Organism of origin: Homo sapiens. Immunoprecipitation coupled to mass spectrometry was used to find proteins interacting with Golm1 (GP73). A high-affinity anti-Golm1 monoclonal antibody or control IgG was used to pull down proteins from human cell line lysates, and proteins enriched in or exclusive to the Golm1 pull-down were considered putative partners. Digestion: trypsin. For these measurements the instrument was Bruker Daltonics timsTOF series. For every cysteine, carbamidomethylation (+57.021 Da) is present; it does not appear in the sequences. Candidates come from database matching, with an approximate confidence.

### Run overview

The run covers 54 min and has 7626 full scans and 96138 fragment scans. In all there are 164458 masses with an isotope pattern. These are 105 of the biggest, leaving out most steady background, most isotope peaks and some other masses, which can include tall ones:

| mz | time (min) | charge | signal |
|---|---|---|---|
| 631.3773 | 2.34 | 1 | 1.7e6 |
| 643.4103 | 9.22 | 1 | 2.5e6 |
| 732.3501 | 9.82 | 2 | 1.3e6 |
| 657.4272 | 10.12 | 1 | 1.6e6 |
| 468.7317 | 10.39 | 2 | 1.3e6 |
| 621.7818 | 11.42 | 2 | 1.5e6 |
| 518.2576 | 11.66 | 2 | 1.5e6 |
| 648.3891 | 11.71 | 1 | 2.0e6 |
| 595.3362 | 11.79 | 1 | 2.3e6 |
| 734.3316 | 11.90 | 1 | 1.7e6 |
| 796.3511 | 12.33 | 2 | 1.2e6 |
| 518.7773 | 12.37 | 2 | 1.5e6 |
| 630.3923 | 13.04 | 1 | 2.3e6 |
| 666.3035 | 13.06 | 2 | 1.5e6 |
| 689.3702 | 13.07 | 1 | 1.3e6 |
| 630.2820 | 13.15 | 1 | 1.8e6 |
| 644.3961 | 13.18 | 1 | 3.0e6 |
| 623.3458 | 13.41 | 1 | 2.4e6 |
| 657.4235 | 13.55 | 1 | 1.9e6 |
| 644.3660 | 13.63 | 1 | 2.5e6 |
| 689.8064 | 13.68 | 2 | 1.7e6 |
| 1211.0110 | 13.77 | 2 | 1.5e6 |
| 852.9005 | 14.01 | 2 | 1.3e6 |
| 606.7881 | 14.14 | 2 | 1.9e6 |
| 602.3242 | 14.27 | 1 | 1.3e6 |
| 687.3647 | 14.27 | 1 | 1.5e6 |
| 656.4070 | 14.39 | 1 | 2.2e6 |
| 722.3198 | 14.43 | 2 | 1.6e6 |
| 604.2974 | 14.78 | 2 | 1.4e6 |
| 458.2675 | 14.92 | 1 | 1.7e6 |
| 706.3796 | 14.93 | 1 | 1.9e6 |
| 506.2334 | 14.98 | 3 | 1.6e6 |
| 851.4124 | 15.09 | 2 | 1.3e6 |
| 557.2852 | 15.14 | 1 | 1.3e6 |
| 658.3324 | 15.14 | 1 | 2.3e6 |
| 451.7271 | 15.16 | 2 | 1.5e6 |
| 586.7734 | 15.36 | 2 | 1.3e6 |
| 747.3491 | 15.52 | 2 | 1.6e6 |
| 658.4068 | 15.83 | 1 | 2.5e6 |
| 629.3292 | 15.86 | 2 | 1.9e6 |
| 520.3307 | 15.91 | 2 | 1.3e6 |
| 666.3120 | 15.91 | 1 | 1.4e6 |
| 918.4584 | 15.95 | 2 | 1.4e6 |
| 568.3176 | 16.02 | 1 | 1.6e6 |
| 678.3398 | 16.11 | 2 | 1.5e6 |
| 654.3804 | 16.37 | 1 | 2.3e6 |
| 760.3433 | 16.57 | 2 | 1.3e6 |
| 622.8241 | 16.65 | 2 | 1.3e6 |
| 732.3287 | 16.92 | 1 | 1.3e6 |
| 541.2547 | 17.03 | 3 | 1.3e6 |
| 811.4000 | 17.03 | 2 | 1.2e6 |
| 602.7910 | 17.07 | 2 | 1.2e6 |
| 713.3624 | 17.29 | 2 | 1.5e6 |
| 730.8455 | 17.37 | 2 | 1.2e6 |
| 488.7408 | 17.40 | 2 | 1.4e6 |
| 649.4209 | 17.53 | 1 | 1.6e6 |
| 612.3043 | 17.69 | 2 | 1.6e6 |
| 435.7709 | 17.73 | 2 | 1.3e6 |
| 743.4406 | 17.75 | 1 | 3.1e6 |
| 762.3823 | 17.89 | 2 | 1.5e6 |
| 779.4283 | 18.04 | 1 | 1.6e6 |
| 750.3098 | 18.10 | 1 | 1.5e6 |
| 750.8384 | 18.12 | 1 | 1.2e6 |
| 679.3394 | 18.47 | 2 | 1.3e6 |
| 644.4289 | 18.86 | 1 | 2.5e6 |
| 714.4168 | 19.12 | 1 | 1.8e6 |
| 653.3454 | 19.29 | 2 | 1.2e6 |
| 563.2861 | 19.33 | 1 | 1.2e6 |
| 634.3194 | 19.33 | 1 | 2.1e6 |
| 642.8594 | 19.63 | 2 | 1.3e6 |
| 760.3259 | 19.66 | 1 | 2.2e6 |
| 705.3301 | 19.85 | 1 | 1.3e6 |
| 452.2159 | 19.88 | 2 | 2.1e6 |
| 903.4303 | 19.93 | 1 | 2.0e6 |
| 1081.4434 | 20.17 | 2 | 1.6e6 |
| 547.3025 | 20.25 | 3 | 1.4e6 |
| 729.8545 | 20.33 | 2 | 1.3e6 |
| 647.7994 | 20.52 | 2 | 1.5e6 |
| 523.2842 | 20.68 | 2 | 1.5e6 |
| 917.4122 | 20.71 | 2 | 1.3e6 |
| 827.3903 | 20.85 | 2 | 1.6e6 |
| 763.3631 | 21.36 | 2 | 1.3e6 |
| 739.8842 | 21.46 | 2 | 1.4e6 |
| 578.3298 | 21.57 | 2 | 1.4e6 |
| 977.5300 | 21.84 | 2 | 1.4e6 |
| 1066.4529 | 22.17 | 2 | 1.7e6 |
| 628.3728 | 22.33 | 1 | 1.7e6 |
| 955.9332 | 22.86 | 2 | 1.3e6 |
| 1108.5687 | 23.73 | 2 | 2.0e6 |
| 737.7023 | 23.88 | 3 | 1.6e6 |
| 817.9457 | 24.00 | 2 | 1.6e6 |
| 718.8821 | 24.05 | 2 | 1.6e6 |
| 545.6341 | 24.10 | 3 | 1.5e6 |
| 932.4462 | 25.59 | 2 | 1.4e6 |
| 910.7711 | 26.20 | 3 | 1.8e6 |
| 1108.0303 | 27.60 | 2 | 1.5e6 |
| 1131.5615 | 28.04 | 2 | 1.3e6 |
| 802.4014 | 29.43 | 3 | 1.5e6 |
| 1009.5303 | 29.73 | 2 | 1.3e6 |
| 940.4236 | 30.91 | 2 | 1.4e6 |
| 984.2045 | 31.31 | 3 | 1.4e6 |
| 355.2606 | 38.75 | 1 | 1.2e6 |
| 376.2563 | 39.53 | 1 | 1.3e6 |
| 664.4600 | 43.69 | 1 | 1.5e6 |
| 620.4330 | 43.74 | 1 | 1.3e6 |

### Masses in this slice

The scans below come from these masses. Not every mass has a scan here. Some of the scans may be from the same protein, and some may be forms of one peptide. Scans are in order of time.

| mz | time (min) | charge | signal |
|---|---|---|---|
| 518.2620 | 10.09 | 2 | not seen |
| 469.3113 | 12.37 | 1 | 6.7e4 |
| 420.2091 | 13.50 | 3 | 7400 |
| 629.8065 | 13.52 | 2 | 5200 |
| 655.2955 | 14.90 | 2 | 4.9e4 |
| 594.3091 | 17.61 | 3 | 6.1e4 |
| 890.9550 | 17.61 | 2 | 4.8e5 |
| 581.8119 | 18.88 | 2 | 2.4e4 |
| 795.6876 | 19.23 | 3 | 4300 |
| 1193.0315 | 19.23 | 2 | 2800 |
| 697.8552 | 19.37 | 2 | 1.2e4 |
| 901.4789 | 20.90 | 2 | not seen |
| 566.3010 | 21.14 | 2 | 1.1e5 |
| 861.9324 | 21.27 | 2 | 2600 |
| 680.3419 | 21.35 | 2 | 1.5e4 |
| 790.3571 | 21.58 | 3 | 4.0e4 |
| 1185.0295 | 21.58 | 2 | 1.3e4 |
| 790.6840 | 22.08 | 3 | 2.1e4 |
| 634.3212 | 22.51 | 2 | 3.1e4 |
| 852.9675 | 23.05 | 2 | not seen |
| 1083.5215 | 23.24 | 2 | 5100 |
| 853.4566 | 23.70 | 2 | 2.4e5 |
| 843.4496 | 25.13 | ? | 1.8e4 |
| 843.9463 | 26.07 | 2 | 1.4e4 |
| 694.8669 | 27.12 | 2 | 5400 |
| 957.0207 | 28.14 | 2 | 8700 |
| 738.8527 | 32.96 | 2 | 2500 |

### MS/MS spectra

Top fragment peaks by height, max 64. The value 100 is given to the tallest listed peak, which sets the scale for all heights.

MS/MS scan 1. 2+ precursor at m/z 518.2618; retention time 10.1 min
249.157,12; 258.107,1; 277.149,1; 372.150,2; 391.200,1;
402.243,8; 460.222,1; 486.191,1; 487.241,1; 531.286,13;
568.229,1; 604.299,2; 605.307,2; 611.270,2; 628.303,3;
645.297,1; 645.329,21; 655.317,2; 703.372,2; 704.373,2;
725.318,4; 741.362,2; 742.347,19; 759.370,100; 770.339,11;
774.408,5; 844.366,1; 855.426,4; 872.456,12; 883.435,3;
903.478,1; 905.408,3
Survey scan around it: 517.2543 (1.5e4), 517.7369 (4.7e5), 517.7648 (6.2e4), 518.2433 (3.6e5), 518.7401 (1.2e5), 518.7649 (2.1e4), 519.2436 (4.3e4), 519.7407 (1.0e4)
Explained peaks:
y3+ 402.24
y4+ 531.29
y5+ 645.33
y6+ 759.37
y7+ 872.46
b3+ 391.20
y5-NH3+ 628.30
y6-H2O+ 741.36
y6-NH3+ 742.35
y7-NH3+ 855.43
a2+ 249.16
int. EQ 258.11
int. NEQ 372.15
int. NNEQ 486.19
Best candidate: YINNEQVR (prob. 0.99)

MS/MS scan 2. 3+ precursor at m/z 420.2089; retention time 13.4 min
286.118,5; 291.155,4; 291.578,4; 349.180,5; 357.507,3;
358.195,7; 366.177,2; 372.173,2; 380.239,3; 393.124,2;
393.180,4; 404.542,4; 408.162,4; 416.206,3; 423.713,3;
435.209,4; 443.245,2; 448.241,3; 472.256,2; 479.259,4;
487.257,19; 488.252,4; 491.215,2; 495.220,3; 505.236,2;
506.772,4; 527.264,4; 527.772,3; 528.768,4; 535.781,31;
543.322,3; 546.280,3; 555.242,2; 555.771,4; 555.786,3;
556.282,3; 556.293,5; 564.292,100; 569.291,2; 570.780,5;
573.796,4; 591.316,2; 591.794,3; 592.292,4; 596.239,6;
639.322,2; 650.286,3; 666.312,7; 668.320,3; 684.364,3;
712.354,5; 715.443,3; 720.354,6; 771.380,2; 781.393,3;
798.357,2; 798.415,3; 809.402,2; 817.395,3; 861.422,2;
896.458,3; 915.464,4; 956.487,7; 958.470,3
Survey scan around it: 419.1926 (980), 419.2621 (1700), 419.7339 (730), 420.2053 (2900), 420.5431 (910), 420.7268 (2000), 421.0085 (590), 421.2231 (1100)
Explained peaks:
y3+ 349.18
y5+ 591.32
y6+ 720.35
y8++ 487.26
y9++ 535.78
y10++ 564.29
b3+ 286.12
b6+ 668.32
y8-NH3+ 956.49
y9-NH3++ 527.26
y10-NH3++ 555.79
Best candidate: MGPPREELSSR (prob. 0.99)

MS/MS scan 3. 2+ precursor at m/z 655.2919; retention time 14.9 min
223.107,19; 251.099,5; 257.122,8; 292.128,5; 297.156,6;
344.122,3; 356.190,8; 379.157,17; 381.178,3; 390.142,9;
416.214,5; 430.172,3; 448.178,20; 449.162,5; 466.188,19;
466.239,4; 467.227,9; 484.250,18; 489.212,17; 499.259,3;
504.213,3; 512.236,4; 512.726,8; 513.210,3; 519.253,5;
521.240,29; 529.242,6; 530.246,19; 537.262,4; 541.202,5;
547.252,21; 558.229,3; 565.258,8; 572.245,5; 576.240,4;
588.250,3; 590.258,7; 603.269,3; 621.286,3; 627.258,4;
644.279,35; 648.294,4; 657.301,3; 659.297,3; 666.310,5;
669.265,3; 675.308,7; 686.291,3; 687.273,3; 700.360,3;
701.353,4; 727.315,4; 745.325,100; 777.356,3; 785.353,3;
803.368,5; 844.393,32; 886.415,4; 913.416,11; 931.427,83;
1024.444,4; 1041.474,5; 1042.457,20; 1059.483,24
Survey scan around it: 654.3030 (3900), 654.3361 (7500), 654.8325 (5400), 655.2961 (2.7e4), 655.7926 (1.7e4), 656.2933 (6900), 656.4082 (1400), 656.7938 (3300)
Explained peaks:
y2+ 257.12
y3+ 356.19
y4+ 484.25
y5+ 644.28
y6+ 745.33
y7+ 844.39
y8+ 931.43
y9+ 1059.48
y9++ 530.25
b2+ 251.10
b3+ 379.16
b4+ 466.19
b5+ 565.26
b6+ 666.31
y4-H2O+ 466.24
y4-NH3+ 467.23
y5-NH3+ 627.26
y6-H2O+ 727.32
y8-H2O+ 913.42
y9-H2O+ 1041.47
y9-NH3+ 1042.46
y9-H2O++ 521.24
y10-NH3++ 603.27
b4-H2O+ 448.18
b4-NH3+ 449.16
b5-H2O+ 547.25
b6-H2O+ 648.29
a2+ 223.11
a5+ 537.26
int. YQ 292.13
int. TCQ 390.14
int. QSVT 416.21
int. VTCQ 489.21
Best candidate: SYQSVTCQVTH (prob. 0.99)

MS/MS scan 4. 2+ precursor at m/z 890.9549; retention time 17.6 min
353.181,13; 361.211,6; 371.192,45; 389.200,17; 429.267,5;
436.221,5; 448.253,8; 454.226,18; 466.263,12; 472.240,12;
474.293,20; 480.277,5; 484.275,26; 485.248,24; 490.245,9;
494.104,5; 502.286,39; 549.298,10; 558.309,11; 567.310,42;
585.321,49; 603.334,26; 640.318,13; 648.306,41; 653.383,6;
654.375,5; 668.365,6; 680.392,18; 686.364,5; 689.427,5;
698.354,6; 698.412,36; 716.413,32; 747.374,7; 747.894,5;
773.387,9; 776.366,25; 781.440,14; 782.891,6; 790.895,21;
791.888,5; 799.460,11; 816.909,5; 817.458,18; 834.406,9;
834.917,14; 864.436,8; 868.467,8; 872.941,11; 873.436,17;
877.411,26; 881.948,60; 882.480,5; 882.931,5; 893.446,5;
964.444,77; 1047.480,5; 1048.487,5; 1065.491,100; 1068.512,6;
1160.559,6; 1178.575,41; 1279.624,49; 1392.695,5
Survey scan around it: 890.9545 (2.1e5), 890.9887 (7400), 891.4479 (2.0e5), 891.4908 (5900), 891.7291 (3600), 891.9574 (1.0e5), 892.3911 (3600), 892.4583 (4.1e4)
Explained peaks:
y4+ 485.25
y5+ 648.31
y6+ 776.37
y7+ 877.41
y8+ 964.44
y9+ 1065.49
y10+ 1178.58
y11+ 1279.62
y11++ 640.32
y12+ 1392.70
y13++ 747.37
y14++ 790.90
y15++ 834.41
b4+ 389.20
b5+ 502.29
b6+ 603.33
b7+ 716.41
b8+ 817.46
y9-H2O+ 1047.48
y10-H2O+ 1160.56
b4-H2O+ 371.19
b5-H2O+ 484.28
b6-H2O+ 585.32
b7-H2O+ 698.41
b8-H2O+ 799.46
a5+ 474.29
precursor-H2O++ 881.95
int. TLTL 429.27
y9-H2O+ M+1 1048.49
Best candidate: LSSTLTLTSTQYNSHK (prob. 0.99)

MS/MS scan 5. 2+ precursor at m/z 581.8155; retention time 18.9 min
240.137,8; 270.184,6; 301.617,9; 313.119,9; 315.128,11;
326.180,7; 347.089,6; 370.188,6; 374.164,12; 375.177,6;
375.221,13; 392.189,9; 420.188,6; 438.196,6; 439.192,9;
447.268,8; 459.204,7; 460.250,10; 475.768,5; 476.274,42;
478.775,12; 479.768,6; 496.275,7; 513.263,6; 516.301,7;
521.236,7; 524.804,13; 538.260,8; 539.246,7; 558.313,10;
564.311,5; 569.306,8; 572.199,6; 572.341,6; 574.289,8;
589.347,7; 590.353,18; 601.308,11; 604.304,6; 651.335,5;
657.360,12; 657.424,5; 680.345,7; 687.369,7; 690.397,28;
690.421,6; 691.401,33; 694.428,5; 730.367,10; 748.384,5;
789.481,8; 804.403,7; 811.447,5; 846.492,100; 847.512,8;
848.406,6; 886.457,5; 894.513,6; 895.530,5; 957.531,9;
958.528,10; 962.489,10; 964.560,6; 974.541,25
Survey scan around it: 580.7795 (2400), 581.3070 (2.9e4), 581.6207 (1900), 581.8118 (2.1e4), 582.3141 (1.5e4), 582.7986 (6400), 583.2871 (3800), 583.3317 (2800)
Explained peaks:
y3+ 375.22
y4+ 476.27
y5+ 589.35
y6+ 690.40
y7+ 789.48
y8+ 846.49
y9+ 974.54
b4+ 374.16
b6+ 574.29
b7+ 687.37
y9-NH3+ 957.53
y9-H2O++ 478.78
y9-NH3+ M+1 958.53
Best candidate: STQGVTLTDLK (prob. 0.99)
From: Protein phosphatase 1 regulatory subunit 12C (PPP1R12C, Q9BZL4)

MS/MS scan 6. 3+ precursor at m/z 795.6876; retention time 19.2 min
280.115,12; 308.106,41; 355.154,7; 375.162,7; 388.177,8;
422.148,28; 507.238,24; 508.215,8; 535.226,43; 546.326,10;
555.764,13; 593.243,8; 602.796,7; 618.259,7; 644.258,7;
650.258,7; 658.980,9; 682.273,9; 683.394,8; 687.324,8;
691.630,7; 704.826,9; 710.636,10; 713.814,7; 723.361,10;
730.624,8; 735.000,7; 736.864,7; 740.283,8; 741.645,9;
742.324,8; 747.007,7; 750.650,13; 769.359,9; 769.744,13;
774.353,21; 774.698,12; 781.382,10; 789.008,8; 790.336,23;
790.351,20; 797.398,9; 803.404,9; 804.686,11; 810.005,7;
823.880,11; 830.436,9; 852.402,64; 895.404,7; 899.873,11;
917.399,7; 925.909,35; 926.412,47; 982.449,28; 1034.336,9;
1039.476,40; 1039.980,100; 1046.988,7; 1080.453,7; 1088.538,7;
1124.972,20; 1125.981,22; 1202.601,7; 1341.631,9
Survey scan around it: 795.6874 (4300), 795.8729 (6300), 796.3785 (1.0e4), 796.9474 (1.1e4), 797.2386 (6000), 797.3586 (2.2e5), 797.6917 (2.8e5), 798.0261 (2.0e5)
Explained peaks:
y5+ 546.33
y7+ 830.44
y10+ 1202.60
y13++ 736.86
y15++ 823.88
y16++ 852.40
y17++ 925.91
y18++ 982.45
y19++ 1039.48
b2+ 308.11
b3+ 422.15
b4+ 535.23
b5+ 682.27
y12-NH3+ 1341.63
y17-NH3++ 917.40
a2+ 280.12
a4+ 507.24
precursor-CH4SO+++ 774.35
y17++ M+1 926.41
Best candidate: FCNIM(+15.99)GSSNGVDQEHFSNVVK (prob. 0.90)
From: Tropomodulin-3 (TMOD3, Q9NYL9)

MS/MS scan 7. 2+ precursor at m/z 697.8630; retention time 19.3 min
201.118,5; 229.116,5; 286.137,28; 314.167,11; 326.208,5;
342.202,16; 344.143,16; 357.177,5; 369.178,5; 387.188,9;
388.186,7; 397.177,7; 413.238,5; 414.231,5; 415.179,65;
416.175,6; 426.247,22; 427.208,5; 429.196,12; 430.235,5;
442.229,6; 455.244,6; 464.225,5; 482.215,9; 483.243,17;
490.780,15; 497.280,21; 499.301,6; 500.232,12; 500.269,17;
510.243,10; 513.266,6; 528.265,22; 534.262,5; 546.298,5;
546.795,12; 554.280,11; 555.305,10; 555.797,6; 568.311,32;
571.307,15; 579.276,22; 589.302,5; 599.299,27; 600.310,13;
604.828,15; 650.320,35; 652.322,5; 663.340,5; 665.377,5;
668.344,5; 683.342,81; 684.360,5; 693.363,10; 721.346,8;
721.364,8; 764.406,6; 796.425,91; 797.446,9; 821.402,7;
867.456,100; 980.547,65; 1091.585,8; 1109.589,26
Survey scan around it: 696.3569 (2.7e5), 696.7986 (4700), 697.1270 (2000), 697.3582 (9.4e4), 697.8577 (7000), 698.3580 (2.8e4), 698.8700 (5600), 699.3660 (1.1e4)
Explained peaks:
y5+ 683.34
y6+ 796.43
y7+ 867.46
y8+ 980.55
y8++ 490.78
b3+ 344.14
b4+ 415.18
b5+ 528.27
b6+ 599.30
a4+ 387.19
a5+ 500.27
a6+ 571.31
int. DEAI 429.20
Best candidate: VDEAIALFQ(+0.98)KM(+15.99)L (prob. 0.75)
From: Valine--tRNA ligase (VARS1, P26640), if the peptide is right

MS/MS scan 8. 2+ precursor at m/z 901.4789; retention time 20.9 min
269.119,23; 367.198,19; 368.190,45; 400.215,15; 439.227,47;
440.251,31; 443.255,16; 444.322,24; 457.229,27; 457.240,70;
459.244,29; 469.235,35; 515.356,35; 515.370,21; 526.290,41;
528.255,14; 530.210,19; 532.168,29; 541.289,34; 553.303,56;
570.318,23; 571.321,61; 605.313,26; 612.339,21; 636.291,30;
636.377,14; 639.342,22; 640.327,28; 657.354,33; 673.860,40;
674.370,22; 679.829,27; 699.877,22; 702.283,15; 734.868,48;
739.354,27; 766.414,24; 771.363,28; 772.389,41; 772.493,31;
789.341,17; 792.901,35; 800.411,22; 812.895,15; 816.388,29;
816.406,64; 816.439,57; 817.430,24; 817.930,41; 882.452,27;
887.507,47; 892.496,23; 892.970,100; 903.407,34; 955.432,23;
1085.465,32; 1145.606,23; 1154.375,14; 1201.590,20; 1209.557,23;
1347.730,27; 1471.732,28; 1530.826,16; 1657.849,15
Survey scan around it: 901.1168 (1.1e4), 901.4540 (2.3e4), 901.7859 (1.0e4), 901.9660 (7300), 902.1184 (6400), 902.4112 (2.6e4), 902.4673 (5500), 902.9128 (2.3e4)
Explained peaks:
y4+ 444.32
y5+ 515.36
y7+ 772.49
y8+ 887.51
y10+ 1145.61
y14+ 1530.83
y15++ 816.44
b5+ 457.24
b6+ 570.32
b7+ 657.35
b13++ 679.83
b14+ 1471.73
b15++ 792.90
y13-H2O++ 699.88
b4-H2O+ 368.19
b5-H2O+ 439.23
b6-NH3+ 553.30
b7-H2O+ 639.34
b7-NH3+ 640.33
precursor-NH3++ 892.97
Best candidate: GITNALSEEDKEALIAK (prob. 0.99)
From: Bifunctional glutamate/proline--tRNA ligase (EPRS1, P07814)

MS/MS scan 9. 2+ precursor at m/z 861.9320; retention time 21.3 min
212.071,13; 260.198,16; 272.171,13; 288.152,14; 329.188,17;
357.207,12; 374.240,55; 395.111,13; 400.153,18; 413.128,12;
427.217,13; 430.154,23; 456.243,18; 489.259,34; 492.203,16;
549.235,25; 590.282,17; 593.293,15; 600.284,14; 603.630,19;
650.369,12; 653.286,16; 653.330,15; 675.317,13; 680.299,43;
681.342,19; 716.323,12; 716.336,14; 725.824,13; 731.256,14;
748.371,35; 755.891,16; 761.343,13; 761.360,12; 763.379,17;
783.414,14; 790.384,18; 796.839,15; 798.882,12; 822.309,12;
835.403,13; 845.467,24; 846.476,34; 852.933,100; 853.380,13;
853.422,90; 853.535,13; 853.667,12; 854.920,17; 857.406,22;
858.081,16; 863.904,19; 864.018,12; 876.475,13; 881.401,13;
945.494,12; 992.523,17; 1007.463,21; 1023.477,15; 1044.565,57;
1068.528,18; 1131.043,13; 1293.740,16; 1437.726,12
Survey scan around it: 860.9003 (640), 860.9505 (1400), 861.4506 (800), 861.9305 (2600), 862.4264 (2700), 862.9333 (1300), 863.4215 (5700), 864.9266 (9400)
Explained peaks: none made
Best candidate: no peptide assigned

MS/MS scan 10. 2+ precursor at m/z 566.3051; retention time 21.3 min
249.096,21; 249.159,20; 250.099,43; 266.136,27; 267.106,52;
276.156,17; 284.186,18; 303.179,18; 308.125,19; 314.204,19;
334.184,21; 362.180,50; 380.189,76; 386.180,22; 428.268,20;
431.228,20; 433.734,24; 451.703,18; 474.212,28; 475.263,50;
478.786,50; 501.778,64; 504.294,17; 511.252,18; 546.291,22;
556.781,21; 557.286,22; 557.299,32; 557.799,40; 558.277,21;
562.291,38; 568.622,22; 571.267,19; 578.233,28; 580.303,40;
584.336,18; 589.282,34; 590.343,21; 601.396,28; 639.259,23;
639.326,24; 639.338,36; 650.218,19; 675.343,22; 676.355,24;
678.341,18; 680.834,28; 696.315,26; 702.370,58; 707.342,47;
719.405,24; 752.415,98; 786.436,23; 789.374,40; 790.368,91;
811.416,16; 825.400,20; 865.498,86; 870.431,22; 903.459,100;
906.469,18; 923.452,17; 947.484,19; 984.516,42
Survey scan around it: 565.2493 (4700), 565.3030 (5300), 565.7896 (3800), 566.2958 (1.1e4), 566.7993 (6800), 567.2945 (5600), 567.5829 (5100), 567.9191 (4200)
Explained peaks:
y2+ 276.16
y5+ 639.34
y6+ 752.42
y7+ 865.50
y8++ 501.78
b2+ 267.11
b3+ 380.19
b5+ 580.30
b2-H2O+ 249.10
b3-H2O+ 362.18
b4-H2O+ 475.26
b5-H2O+ 562.29
precursor-H2O++ 557.30
precursor-NH3++ 557.80
int. LLS 314.20
Best candidate: EHLLSYLEK (prob. 0.99)
From: Tropomodulin-3 (TMOD3, Q9NYL9)

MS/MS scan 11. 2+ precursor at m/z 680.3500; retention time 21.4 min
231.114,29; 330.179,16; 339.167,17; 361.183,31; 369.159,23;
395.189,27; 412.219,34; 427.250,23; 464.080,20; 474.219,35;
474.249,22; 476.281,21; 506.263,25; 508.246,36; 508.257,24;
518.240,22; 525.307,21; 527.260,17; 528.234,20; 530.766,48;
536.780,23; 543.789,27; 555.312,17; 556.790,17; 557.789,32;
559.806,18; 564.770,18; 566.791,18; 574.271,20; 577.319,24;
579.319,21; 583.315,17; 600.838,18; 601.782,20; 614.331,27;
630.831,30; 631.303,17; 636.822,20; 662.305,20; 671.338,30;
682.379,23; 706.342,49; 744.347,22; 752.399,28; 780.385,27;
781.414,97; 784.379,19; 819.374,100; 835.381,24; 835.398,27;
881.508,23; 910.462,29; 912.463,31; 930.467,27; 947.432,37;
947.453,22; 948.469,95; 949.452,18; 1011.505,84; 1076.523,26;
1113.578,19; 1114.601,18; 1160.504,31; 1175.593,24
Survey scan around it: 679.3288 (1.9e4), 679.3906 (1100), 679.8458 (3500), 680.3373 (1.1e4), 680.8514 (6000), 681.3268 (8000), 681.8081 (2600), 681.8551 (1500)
Explained peaks:
y4+ 506.26
y5+ 577.32
y6+ 706.34
y7+ 835.40
y8+ 948.47
y9+ 1076.52
y10+ 1175.59
y11++ 636.82
b4+ 412.22
b5+ 525.31
y8-H2O+ 930.47
b4-NH3+ 395.19
precursor-H2O++ 671.34
Best candidate: SPVQLEEAPFSR (prob. 0.99)
From: Protein phosphatase 1 regulatory subunit 12C (PPP1R12C, Q9BZL4)

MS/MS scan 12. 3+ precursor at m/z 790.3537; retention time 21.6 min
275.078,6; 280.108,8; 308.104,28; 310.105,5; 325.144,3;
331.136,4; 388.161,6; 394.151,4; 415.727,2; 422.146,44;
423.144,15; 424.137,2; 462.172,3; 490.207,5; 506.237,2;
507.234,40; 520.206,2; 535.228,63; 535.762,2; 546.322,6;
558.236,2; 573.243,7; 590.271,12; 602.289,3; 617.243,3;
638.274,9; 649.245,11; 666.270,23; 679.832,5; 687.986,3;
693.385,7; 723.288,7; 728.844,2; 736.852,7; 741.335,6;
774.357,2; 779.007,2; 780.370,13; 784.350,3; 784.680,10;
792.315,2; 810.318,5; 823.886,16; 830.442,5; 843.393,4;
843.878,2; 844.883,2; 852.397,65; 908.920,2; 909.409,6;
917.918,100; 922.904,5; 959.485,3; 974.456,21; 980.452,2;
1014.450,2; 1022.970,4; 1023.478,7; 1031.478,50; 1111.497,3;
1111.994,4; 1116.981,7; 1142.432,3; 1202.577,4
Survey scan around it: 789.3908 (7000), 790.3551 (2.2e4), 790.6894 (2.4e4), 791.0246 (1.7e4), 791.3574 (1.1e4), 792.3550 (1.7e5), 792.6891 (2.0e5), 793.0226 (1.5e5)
Relative to scan 6, the neutral mass is about 16.00 Da lighter. The peaks in common include that scan's b3+, b4+, y5+, y7+, y10+, y13++, y15++ and y16++. Moved by the same mass, divided by the ion's charge: scan 6's b5+ to 666.27, y17++ to 917.92, y18++ to 974.46, y19++ to 1031.48.
Explained peaks:
y5+ 546.32
y6+ 693.39
y7+ 830.44
y7++ 415.73
y8+ 959.49
y10+ 1202.58
y12++ 679.83
y13++ 736.85
y14++ 780.37
y15++ 823.89
y16++ 852.40
y17++ 917.92
y18++ 974.46
y19++ 1031.48
y19+++ 687.99
y20++ 1111.50
y20+++ 741.34
b2+ 308.10
b3+ 422.15
b4+ 535.23
b5+ 666.27
b6+ 723.29
b7+ 810.32
y9-NH3++ 535.76
y16-H2O++ 843.39
y16-NH3++ 843.88
y17-H2O++ 908.92
y17-NH3++ 909.41
y19-NH3++ 1022.97
b5-NH3+ 649.25
b7-H2O+ 792.32
a2+ 280.11
a3+ 394.15
a4+ 507.23
a5+ 638.27
precursor-H2O+++ 784.35
precursor-NH3+++ 784.68
int. CN 275.08
int. CNI 388.16
y19-NH3++ M+1 1023.48
y20++ M+1 1111.99
Best candidate: FCNIMGSSNGVDQEHFSNVVK (prob. 0.99)
From: Tropomodulin-3 (TMOD3, Q9NYL9)

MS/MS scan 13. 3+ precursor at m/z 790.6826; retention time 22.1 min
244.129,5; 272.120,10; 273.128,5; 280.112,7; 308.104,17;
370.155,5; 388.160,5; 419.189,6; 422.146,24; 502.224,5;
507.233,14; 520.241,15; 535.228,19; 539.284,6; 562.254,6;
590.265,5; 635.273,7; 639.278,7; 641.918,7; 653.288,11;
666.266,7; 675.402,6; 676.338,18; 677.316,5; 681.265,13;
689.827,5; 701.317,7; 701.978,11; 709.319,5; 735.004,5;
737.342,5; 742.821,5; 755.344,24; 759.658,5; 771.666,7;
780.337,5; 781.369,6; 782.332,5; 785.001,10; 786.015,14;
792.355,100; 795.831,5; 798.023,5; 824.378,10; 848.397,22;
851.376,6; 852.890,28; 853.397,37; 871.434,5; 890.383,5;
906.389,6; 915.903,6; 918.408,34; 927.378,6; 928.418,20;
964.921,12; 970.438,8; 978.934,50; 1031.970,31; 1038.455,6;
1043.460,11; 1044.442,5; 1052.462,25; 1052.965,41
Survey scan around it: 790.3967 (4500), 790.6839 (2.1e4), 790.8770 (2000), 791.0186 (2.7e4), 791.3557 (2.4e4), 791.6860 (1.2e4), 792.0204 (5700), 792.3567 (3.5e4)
Against scan 12, this peptide measures about 0.99 Da heavier. Shared peaks include scan 12's b2+, b3+, b4+ and b5+. Shifted by that mass, divided by the ion's charge: scan 12's y13++ to 737.34, y15++ to 824.38, y16++ to 852.89, y17++ to 918.41, y19++ to 1031.97.
Explained peaks:
y13++ 737.34
y15++ 824.38
y16++ 852.89
y17++ 918.41
y19++ 1031.97
b2+ 308.10
b3+ 422.15
b4+ 535.23
b5+ 666.27
a2+ 280.11
a4+ 507.23
precursor-NH3+++ 785.00
int. N(+0.98)GV 272.12
int. CNI 388.16
y16++ M+1 853.40
Best candidate: FCNIMGSSN(+0.98)GVDQEHFSNVVK (prob. 0.65) or FCNIMGSSNGVDQEHFSN(+0.98)VVK (prob. 0.10) or FCNIMGSSNGVDQ(+0.98)EHFSNVVK (prob. 0.10)
The peaks do not settle the modification site.
From: Tropomodulin-3 (TMOD3, Q9NYL9)

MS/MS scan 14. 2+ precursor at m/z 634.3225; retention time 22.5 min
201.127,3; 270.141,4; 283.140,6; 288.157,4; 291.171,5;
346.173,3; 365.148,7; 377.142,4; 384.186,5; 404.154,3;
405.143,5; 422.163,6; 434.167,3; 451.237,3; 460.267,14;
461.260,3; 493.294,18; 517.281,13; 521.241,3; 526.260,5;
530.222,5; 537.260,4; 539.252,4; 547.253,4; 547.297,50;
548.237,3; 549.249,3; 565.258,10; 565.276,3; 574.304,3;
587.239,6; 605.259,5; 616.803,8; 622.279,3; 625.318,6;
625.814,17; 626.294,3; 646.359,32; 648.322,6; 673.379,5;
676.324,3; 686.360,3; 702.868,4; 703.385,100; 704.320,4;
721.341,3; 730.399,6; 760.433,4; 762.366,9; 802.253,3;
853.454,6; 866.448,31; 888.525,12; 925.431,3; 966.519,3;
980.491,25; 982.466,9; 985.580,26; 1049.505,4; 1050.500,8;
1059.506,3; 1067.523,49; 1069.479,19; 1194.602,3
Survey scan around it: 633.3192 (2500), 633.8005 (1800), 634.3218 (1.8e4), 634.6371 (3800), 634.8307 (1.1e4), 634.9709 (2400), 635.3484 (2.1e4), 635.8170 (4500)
Explained peaks:
y3+ 460.27
y4+ 574.30
y5+ 673.38
y6+ 730.40
y8+ 980.49
y9+ 1067.52
b2+ 201.13
b3+ 288.16
y9-H2O+ 1049.51
y9-NH3+ 1050.50
b3-H2O+ 270.14
b7-H2O+ 676.32
precursor-H2O++ 625.32
precursor-NH3++ 625.81
Best candidate: SLSSYGVNWVR (prob. 0.99)

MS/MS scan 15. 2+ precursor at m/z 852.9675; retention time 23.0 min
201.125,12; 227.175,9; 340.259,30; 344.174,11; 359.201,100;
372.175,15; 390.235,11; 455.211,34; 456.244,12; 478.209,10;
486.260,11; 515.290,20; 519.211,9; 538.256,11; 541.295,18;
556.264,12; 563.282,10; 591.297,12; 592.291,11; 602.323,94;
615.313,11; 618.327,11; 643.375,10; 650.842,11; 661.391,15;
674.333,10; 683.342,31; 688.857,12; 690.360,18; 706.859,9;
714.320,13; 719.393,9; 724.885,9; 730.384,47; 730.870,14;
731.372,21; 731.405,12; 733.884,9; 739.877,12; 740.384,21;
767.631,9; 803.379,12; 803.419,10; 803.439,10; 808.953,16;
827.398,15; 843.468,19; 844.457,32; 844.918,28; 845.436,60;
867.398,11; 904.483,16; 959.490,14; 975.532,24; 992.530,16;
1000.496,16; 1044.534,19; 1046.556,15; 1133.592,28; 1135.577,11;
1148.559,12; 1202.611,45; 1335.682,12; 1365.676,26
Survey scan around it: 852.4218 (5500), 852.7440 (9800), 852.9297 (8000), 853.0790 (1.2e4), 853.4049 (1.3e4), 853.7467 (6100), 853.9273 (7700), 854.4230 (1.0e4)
Explained peaks:
y3+ 359.20
y5+ 515.29
y6+ 602.32
y7+ 730.38
y8+ 843.47
y10+ 1044.53
y12+ 1202.61
y13+ 1365.68
y13++ 683.34
y14++ 739.88
b2+ 227.18
b3+ 340.26
b6+ 661.39
b9+ 975.53
y13-H2O++ 674.33
y14-H2O++ 730.87
y14-NH3++ 731.37
b6-H2O+ 643.38
b8-NH3+ 845.44
precursor-NH3++ 844.46
int. LIY 390.24
y14++ M+1 740.38
Best candidate: LLIYSASNLQSGVPSR (prob. 0.99)
From: Probable non-functional immunoglobulinn kappa variable 1-37 (IGKV1-37, A0A075B6S9)
Probable co-eluting peptide: EELTTGTATIVCVANK (2+, m/z 853.93): b3+ 372.18, y6+ 690.36, b8+ 803.38, y7+ 803.44, y8+ 904.48, y11+ 1133.59, y13+ 1335.68

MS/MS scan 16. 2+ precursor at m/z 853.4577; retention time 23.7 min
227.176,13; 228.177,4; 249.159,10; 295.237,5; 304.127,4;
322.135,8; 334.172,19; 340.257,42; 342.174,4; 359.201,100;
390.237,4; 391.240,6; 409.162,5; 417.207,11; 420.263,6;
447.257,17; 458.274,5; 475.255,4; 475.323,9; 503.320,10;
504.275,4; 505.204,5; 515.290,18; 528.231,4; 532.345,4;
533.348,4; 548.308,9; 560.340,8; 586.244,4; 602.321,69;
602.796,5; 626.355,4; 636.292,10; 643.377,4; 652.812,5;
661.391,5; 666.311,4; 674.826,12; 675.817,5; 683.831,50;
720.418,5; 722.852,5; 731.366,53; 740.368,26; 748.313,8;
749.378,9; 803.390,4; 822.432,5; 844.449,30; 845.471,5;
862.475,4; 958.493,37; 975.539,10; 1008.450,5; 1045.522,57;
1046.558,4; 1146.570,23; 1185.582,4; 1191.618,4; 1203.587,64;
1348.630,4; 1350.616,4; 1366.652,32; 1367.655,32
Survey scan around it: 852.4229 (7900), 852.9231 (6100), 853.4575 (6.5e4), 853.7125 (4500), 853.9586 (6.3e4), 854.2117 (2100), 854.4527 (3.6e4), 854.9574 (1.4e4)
Against scan 15, this peptide measures about 0.98 Da heavier. Shared peaks include scan 15's b2+, b3+, b6+, b9+, y3+, y5+ and y6+. Shifted by that mass: scan 15's y7+ to 731.37, y8+ to 844.45, y10+ to 1045.52, y12+ to 1203.59, y13+ to 1366.65.
Explained peaks:
y3+ 359.20
y4+ 458.27
y5+ 515.29
y6+ 602.32
y7+ 731.37
y8+ 844.45
y9+ 958.49
y10+ 1045.52
y12+ 1203.59
y13+ 1366.65
y13++ 683.83
y14++ 740.37
b2+ 227.18
b3+ 340.26
b4+ 503.32
b6+ 661.39
b8+ 862.48
b9+ 975.54
b11+ 1191.62
y3-NH3+ 342.17
y12-H2O+ 1185.58
y13-H2O+ 1348.63
y13-H2O++ 674.83
b6-H2O+ 643.38
a4+ 475.32
int. YSA-H2O 304.13
int. YSA 322.14
int. LIY 390.24
b2+ M+1 228.18
y13+ M+1 1367.66
Best candidate: LLIYSASNLQ(+0.98)SGVPSR (prob. 0.99)
From: Probable non-functional immunoglobulinn kappa variable 1-37 (IGKV1-37, A0A075B6S9)

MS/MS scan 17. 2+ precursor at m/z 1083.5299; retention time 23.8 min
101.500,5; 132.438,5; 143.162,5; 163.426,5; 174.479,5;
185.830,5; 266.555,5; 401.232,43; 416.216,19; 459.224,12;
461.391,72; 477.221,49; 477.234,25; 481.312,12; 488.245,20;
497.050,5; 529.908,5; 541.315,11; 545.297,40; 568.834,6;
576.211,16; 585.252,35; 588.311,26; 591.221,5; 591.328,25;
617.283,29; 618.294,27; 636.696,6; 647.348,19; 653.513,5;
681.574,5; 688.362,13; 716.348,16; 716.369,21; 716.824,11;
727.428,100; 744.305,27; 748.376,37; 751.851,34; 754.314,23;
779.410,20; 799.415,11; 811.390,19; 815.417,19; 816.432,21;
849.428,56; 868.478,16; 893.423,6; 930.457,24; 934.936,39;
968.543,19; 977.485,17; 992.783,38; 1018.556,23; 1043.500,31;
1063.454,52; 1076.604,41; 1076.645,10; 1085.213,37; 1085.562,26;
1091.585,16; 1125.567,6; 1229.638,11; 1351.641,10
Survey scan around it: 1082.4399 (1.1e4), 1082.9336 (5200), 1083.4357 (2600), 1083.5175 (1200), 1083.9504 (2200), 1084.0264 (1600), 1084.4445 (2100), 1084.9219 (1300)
Explained peaks:
y4+ 477.23
y6+ 647.35
y7+ 748.38
y8+ 849.43
y9+ 977.49
y13+ 1351.64
b4+ 401.23
b6+ 716.37
b7+ 815.42
b8+ 930.46
y4-H2O+ 459.22
a6+ 688.36
Best candidate: VTVTWEVDGTTQTTGIENSK (prob. 0.80)

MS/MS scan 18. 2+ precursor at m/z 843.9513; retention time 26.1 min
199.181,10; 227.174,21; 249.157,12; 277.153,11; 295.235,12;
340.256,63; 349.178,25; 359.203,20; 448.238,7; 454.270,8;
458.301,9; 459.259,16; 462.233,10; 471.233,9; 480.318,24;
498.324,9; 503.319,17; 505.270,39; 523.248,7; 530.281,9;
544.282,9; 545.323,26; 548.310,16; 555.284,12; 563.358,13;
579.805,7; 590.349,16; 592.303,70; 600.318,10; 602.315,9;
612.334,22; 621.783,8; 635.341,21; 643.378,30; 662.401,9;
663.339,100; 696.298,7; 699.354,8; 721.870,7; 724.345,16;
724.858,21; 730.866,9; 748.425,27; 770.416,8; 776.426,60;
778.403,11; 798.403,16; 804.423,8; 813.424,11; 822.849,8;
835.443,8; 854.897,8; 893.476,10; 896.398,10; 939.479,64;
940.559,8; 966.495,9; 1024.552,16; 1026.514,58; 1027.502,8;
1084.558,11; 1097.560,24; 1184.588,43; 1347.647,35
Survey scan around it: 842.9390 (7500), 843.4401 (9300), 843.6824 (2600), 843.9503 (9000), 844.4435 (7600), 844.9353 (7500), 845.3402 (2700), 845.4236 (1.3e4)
Explained peaks:
y3+ 359.20
y9+ 939.48
y10+ 1026.51
y11+ 1097.56
y12+ 1184.59
y13+ 1347.65
y14++ 730.87
b2+ 227.17
b3+ 340.26
b4+ 503.32
b5+ 590.35
b7+ 748.43
y14-H2O++ 721.87
y15-H2O++ 778.40
b6-H2O+ 643.38
a2+ 199.18
precursor-NH3++ 835.44
Best candidate: LLIYSASNLQS(-18.01)GVPSR (prob. 0.15) or LLIYSAS(-18.01)NLQSGVPSR (prob. 0.10)
The peaks do not settle the modification site.
From: Probable non-functional immunoglobulinn kappa variable 1-37 (IGKV1-37, A0A075B6S9), if the peptide is right

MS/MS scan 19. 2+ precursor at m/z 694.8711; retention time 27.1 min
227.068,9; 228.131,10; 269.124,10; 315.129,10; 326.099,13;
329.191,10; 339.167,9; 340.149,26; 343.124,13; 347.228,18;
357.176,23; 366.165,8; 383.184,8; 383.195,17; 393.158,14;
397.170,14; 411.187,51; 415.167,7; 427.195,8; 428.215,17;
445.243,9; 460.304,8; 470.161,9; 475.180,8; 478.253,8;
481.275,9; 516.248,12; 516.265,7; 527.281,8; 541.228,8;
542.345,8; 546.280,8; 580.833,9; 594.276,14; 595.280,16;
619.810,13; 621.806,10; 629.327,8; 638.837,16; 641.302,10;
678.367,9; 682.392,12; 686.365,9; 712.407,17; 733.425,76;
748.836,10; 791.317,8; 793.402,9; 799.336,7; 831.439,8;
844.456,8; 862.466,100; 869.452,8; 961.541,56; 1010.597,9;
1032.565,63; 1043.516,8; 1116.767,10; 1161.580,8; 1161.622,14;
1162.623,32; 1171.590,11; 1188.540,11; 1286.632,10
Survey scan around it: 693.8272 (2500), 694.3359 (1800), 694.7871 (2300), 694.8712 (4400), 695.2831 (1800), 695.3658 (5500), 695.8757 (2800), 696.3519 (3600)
Explained peaks:
y3+ 347.23
y6+ 733.43
y7+ 862.47
y8+ 961.54
y8++ 481.28
y9+ 1032.57
y10+ 1161.62
b2+ 228.13
b3+ 357.18
b4+ 428.22
b5+ 527.28
y7-H2O+ 844.46
y11-H2O++ 629.33
b3-H2O+ 339.17
b3-NH3+ 340.15
b4-NH3+ 411.19
b7-NH3+ 799.34
precursor-NH3++ 686.37
int. NEA 315.13
int. ECLL 516.25
Best candidate: INEAVECLLSLK (prob. 0.99)
From: Bifunctional glutamate/proline--tRNA ligase (EPRS1, P07814)

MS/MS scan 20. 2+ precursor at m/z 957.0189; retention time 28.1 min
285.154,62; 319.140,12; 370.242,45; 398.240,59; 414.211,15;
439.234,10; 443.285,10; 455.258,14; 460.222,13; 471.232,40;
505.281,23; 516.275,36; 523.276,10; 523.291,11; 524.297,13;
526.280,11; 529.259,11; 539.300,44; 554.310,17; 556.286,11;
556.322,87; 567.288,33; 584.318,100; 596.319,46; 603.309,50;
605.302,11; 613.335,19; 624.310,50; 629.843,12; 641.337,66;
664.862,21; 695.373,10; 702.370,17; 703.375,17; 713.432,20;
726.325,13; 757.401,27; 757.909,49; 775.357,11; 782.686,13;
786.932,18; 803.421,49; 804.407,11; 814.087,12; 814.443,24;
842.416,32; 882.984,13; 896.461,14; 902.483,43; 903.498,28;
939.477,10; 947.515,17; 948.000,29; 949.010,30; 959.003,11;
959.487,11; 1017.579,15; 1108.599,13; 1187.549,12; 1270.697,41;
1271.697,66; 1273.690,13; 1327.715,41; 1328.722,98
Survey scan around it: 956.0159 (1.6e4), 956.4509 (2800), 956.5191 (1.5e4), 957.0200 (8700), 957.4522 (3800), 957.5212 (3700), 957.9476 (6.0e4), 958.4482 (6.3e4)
Explained peaks: none made
Best candidate: unassigned

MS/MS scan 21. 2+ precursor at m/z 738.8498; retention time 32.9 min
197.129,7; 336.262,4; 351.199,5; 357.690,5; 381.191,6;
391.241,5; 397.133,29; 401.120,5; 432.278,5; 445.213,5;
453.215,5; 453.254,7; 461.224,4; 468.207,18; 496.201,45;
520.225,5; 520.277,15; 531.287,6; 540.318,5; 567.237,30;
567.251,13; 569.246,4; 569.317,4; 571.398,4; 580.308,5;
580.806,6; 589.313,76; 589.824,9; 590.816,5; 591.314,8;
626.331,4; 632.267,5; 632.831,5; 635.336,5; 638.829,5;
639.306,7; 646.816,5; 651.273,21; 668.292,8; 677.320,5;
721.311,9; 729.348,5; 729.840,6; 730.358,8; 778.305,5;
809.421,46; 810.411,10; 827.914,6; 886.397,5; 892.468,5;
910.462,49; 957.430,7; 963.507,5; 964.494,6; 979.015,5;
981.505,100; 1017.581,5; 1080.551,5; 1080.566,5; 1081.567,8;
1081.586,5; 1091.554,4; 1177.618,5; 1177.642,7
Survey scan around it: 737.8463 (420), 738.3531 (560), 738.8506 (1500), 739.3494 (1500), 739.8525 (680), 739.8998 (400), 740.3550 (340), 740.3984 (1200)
Explained peaks:
y3+ 391.24
y4+ 520.28
y5+ 591.31
y7+ 809.42
y8+ 910.46
y9+ 981.51
y10+ 1080.57
y11+ 1177.62
y11++ 589.31
y12++ 646.82
b4+ 397.13
b5+ 496.20
b6+ 567.24
b7+ 668.29
b9+ 886.40
b10+ 957.43
y8-H2O+ 892.47
y9-H2O+ 963.51
y9-NH3+ 964.49
y11-H2O++ 580.31
y11-NH3++ 580.81
b8-H2O+ 721.31
a5+ 468.21
precursor-H2O++ 729.84
int. PV 197.13
Best candidate: SN(-17.03)DPVATAFAEMLK (prob. 0.70)
From: Tropomodulin-3 (TMOD3, Q9NYL9), if the peptide is right

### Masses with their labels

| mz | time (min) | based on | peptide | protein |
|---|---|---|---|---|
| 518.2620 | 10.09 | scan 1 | YINNEQVR | - |
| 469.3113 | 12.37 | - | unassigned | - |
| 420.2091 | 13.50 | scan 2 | MGPPREELSSR | - |
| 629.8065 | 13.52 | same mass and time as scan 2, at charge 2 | MGPPREELSSR | - |
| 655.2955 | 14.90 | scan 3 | SYQSVTCQVTH | - |
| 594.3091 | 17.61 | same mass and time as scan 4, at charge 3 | LSSTLTLTSTQYNSHK | - |
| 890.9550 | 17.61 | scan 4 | LSSTLTLTSTQYNSHK | - |
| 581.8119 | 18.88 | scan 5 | STQGVTLTDLK | PPP1R12C |
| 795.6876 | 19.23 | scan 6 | FCNIM(+15.99)GSSNGVDQEHFSNVVK | TMOD3 |
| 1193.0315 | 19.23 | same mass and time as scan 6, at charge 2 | FCNIM(+15.99)GSSNGVDQEHFSNVVK | TMOD3 |
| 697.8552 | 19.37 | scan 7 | VDEAIALFQ(+0.98)KM(+15.99)L (uncertain) | VARS1, if the peptide is right |
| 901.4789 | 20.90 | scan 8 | GITNALSEEDKEALIAK | EPRS1 |
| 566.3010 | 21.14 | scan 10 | EHLLSYLEK | TMOD3 |
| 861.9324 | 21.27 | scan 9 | unassigned | - |
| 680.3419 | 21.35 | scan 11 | SPVQLEEAPFSR | PPP1R12C |
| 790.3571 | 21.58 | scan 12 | FCNIMGSSNGVDQEHFSNVVK | TMOD3 |
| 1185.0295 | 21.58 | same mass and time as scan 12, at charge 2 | FCNIMGSSNGVDQEHFSNVVK | TMOD3 |
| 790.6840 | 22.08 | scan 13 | FCNIMGSSN(+0.98)GVDQEHFSNVVK (site uncertain) | TMOD3 |
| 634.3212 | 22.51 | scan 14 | SLSSYGVNWVR | - |
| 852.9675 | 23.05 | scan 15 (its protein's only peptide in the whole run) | LLIYSASNLQSGVPSR | IGKV1-37 (rests on one peptide) |
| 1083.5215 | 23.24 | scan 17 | VTVTWEVDGTTQTTGIENSK (uncertain) | - |
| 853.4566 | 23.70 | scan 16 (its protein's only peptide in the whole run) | LLIYSASNLQ(+0.98)SGVPSR | IGKV1-37 (rests on one peptide) |
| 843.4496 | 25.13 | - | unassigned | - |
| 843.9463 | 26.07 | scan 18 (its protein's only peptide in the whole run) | LLIYSASNLQS(-18.01)GVPSR (only a guess) | IGKV1-37, if the peptide is right (rests on one peptide) |
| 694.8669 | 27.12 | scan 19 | INEAVECLLSLK | EPRS1 |
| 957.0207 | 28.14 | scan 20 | unassigned | - |
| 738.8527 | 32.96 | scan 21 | SN(-17.03)DPVATAFAEMLK (uncertain) | TMOD3, if the peptide is right |

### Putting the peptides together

- Scans 5 and 11: 2 peptides of Protein phosphatase 1 regulatory subunit 12C (PPP1R12C, Q9BZL4). These scans cover residues 407-418 and 559-569 of its 782 residues.
- Scans 6, 10, 12 and 13: 2 peptides of Tropomodulin-3 (TMOD3, Q9NYL9). These scans cover residues 67-75 and 149-169 of its 352 residues. Scan 21 may belong here too.
- Scans 8 and 19: 2 peptides of Bifunctional glutamate/proline--tRNA ligase (EPRS1, P07814). These scans cover residues 850-861 and 1310-1326 of its 1512 residues.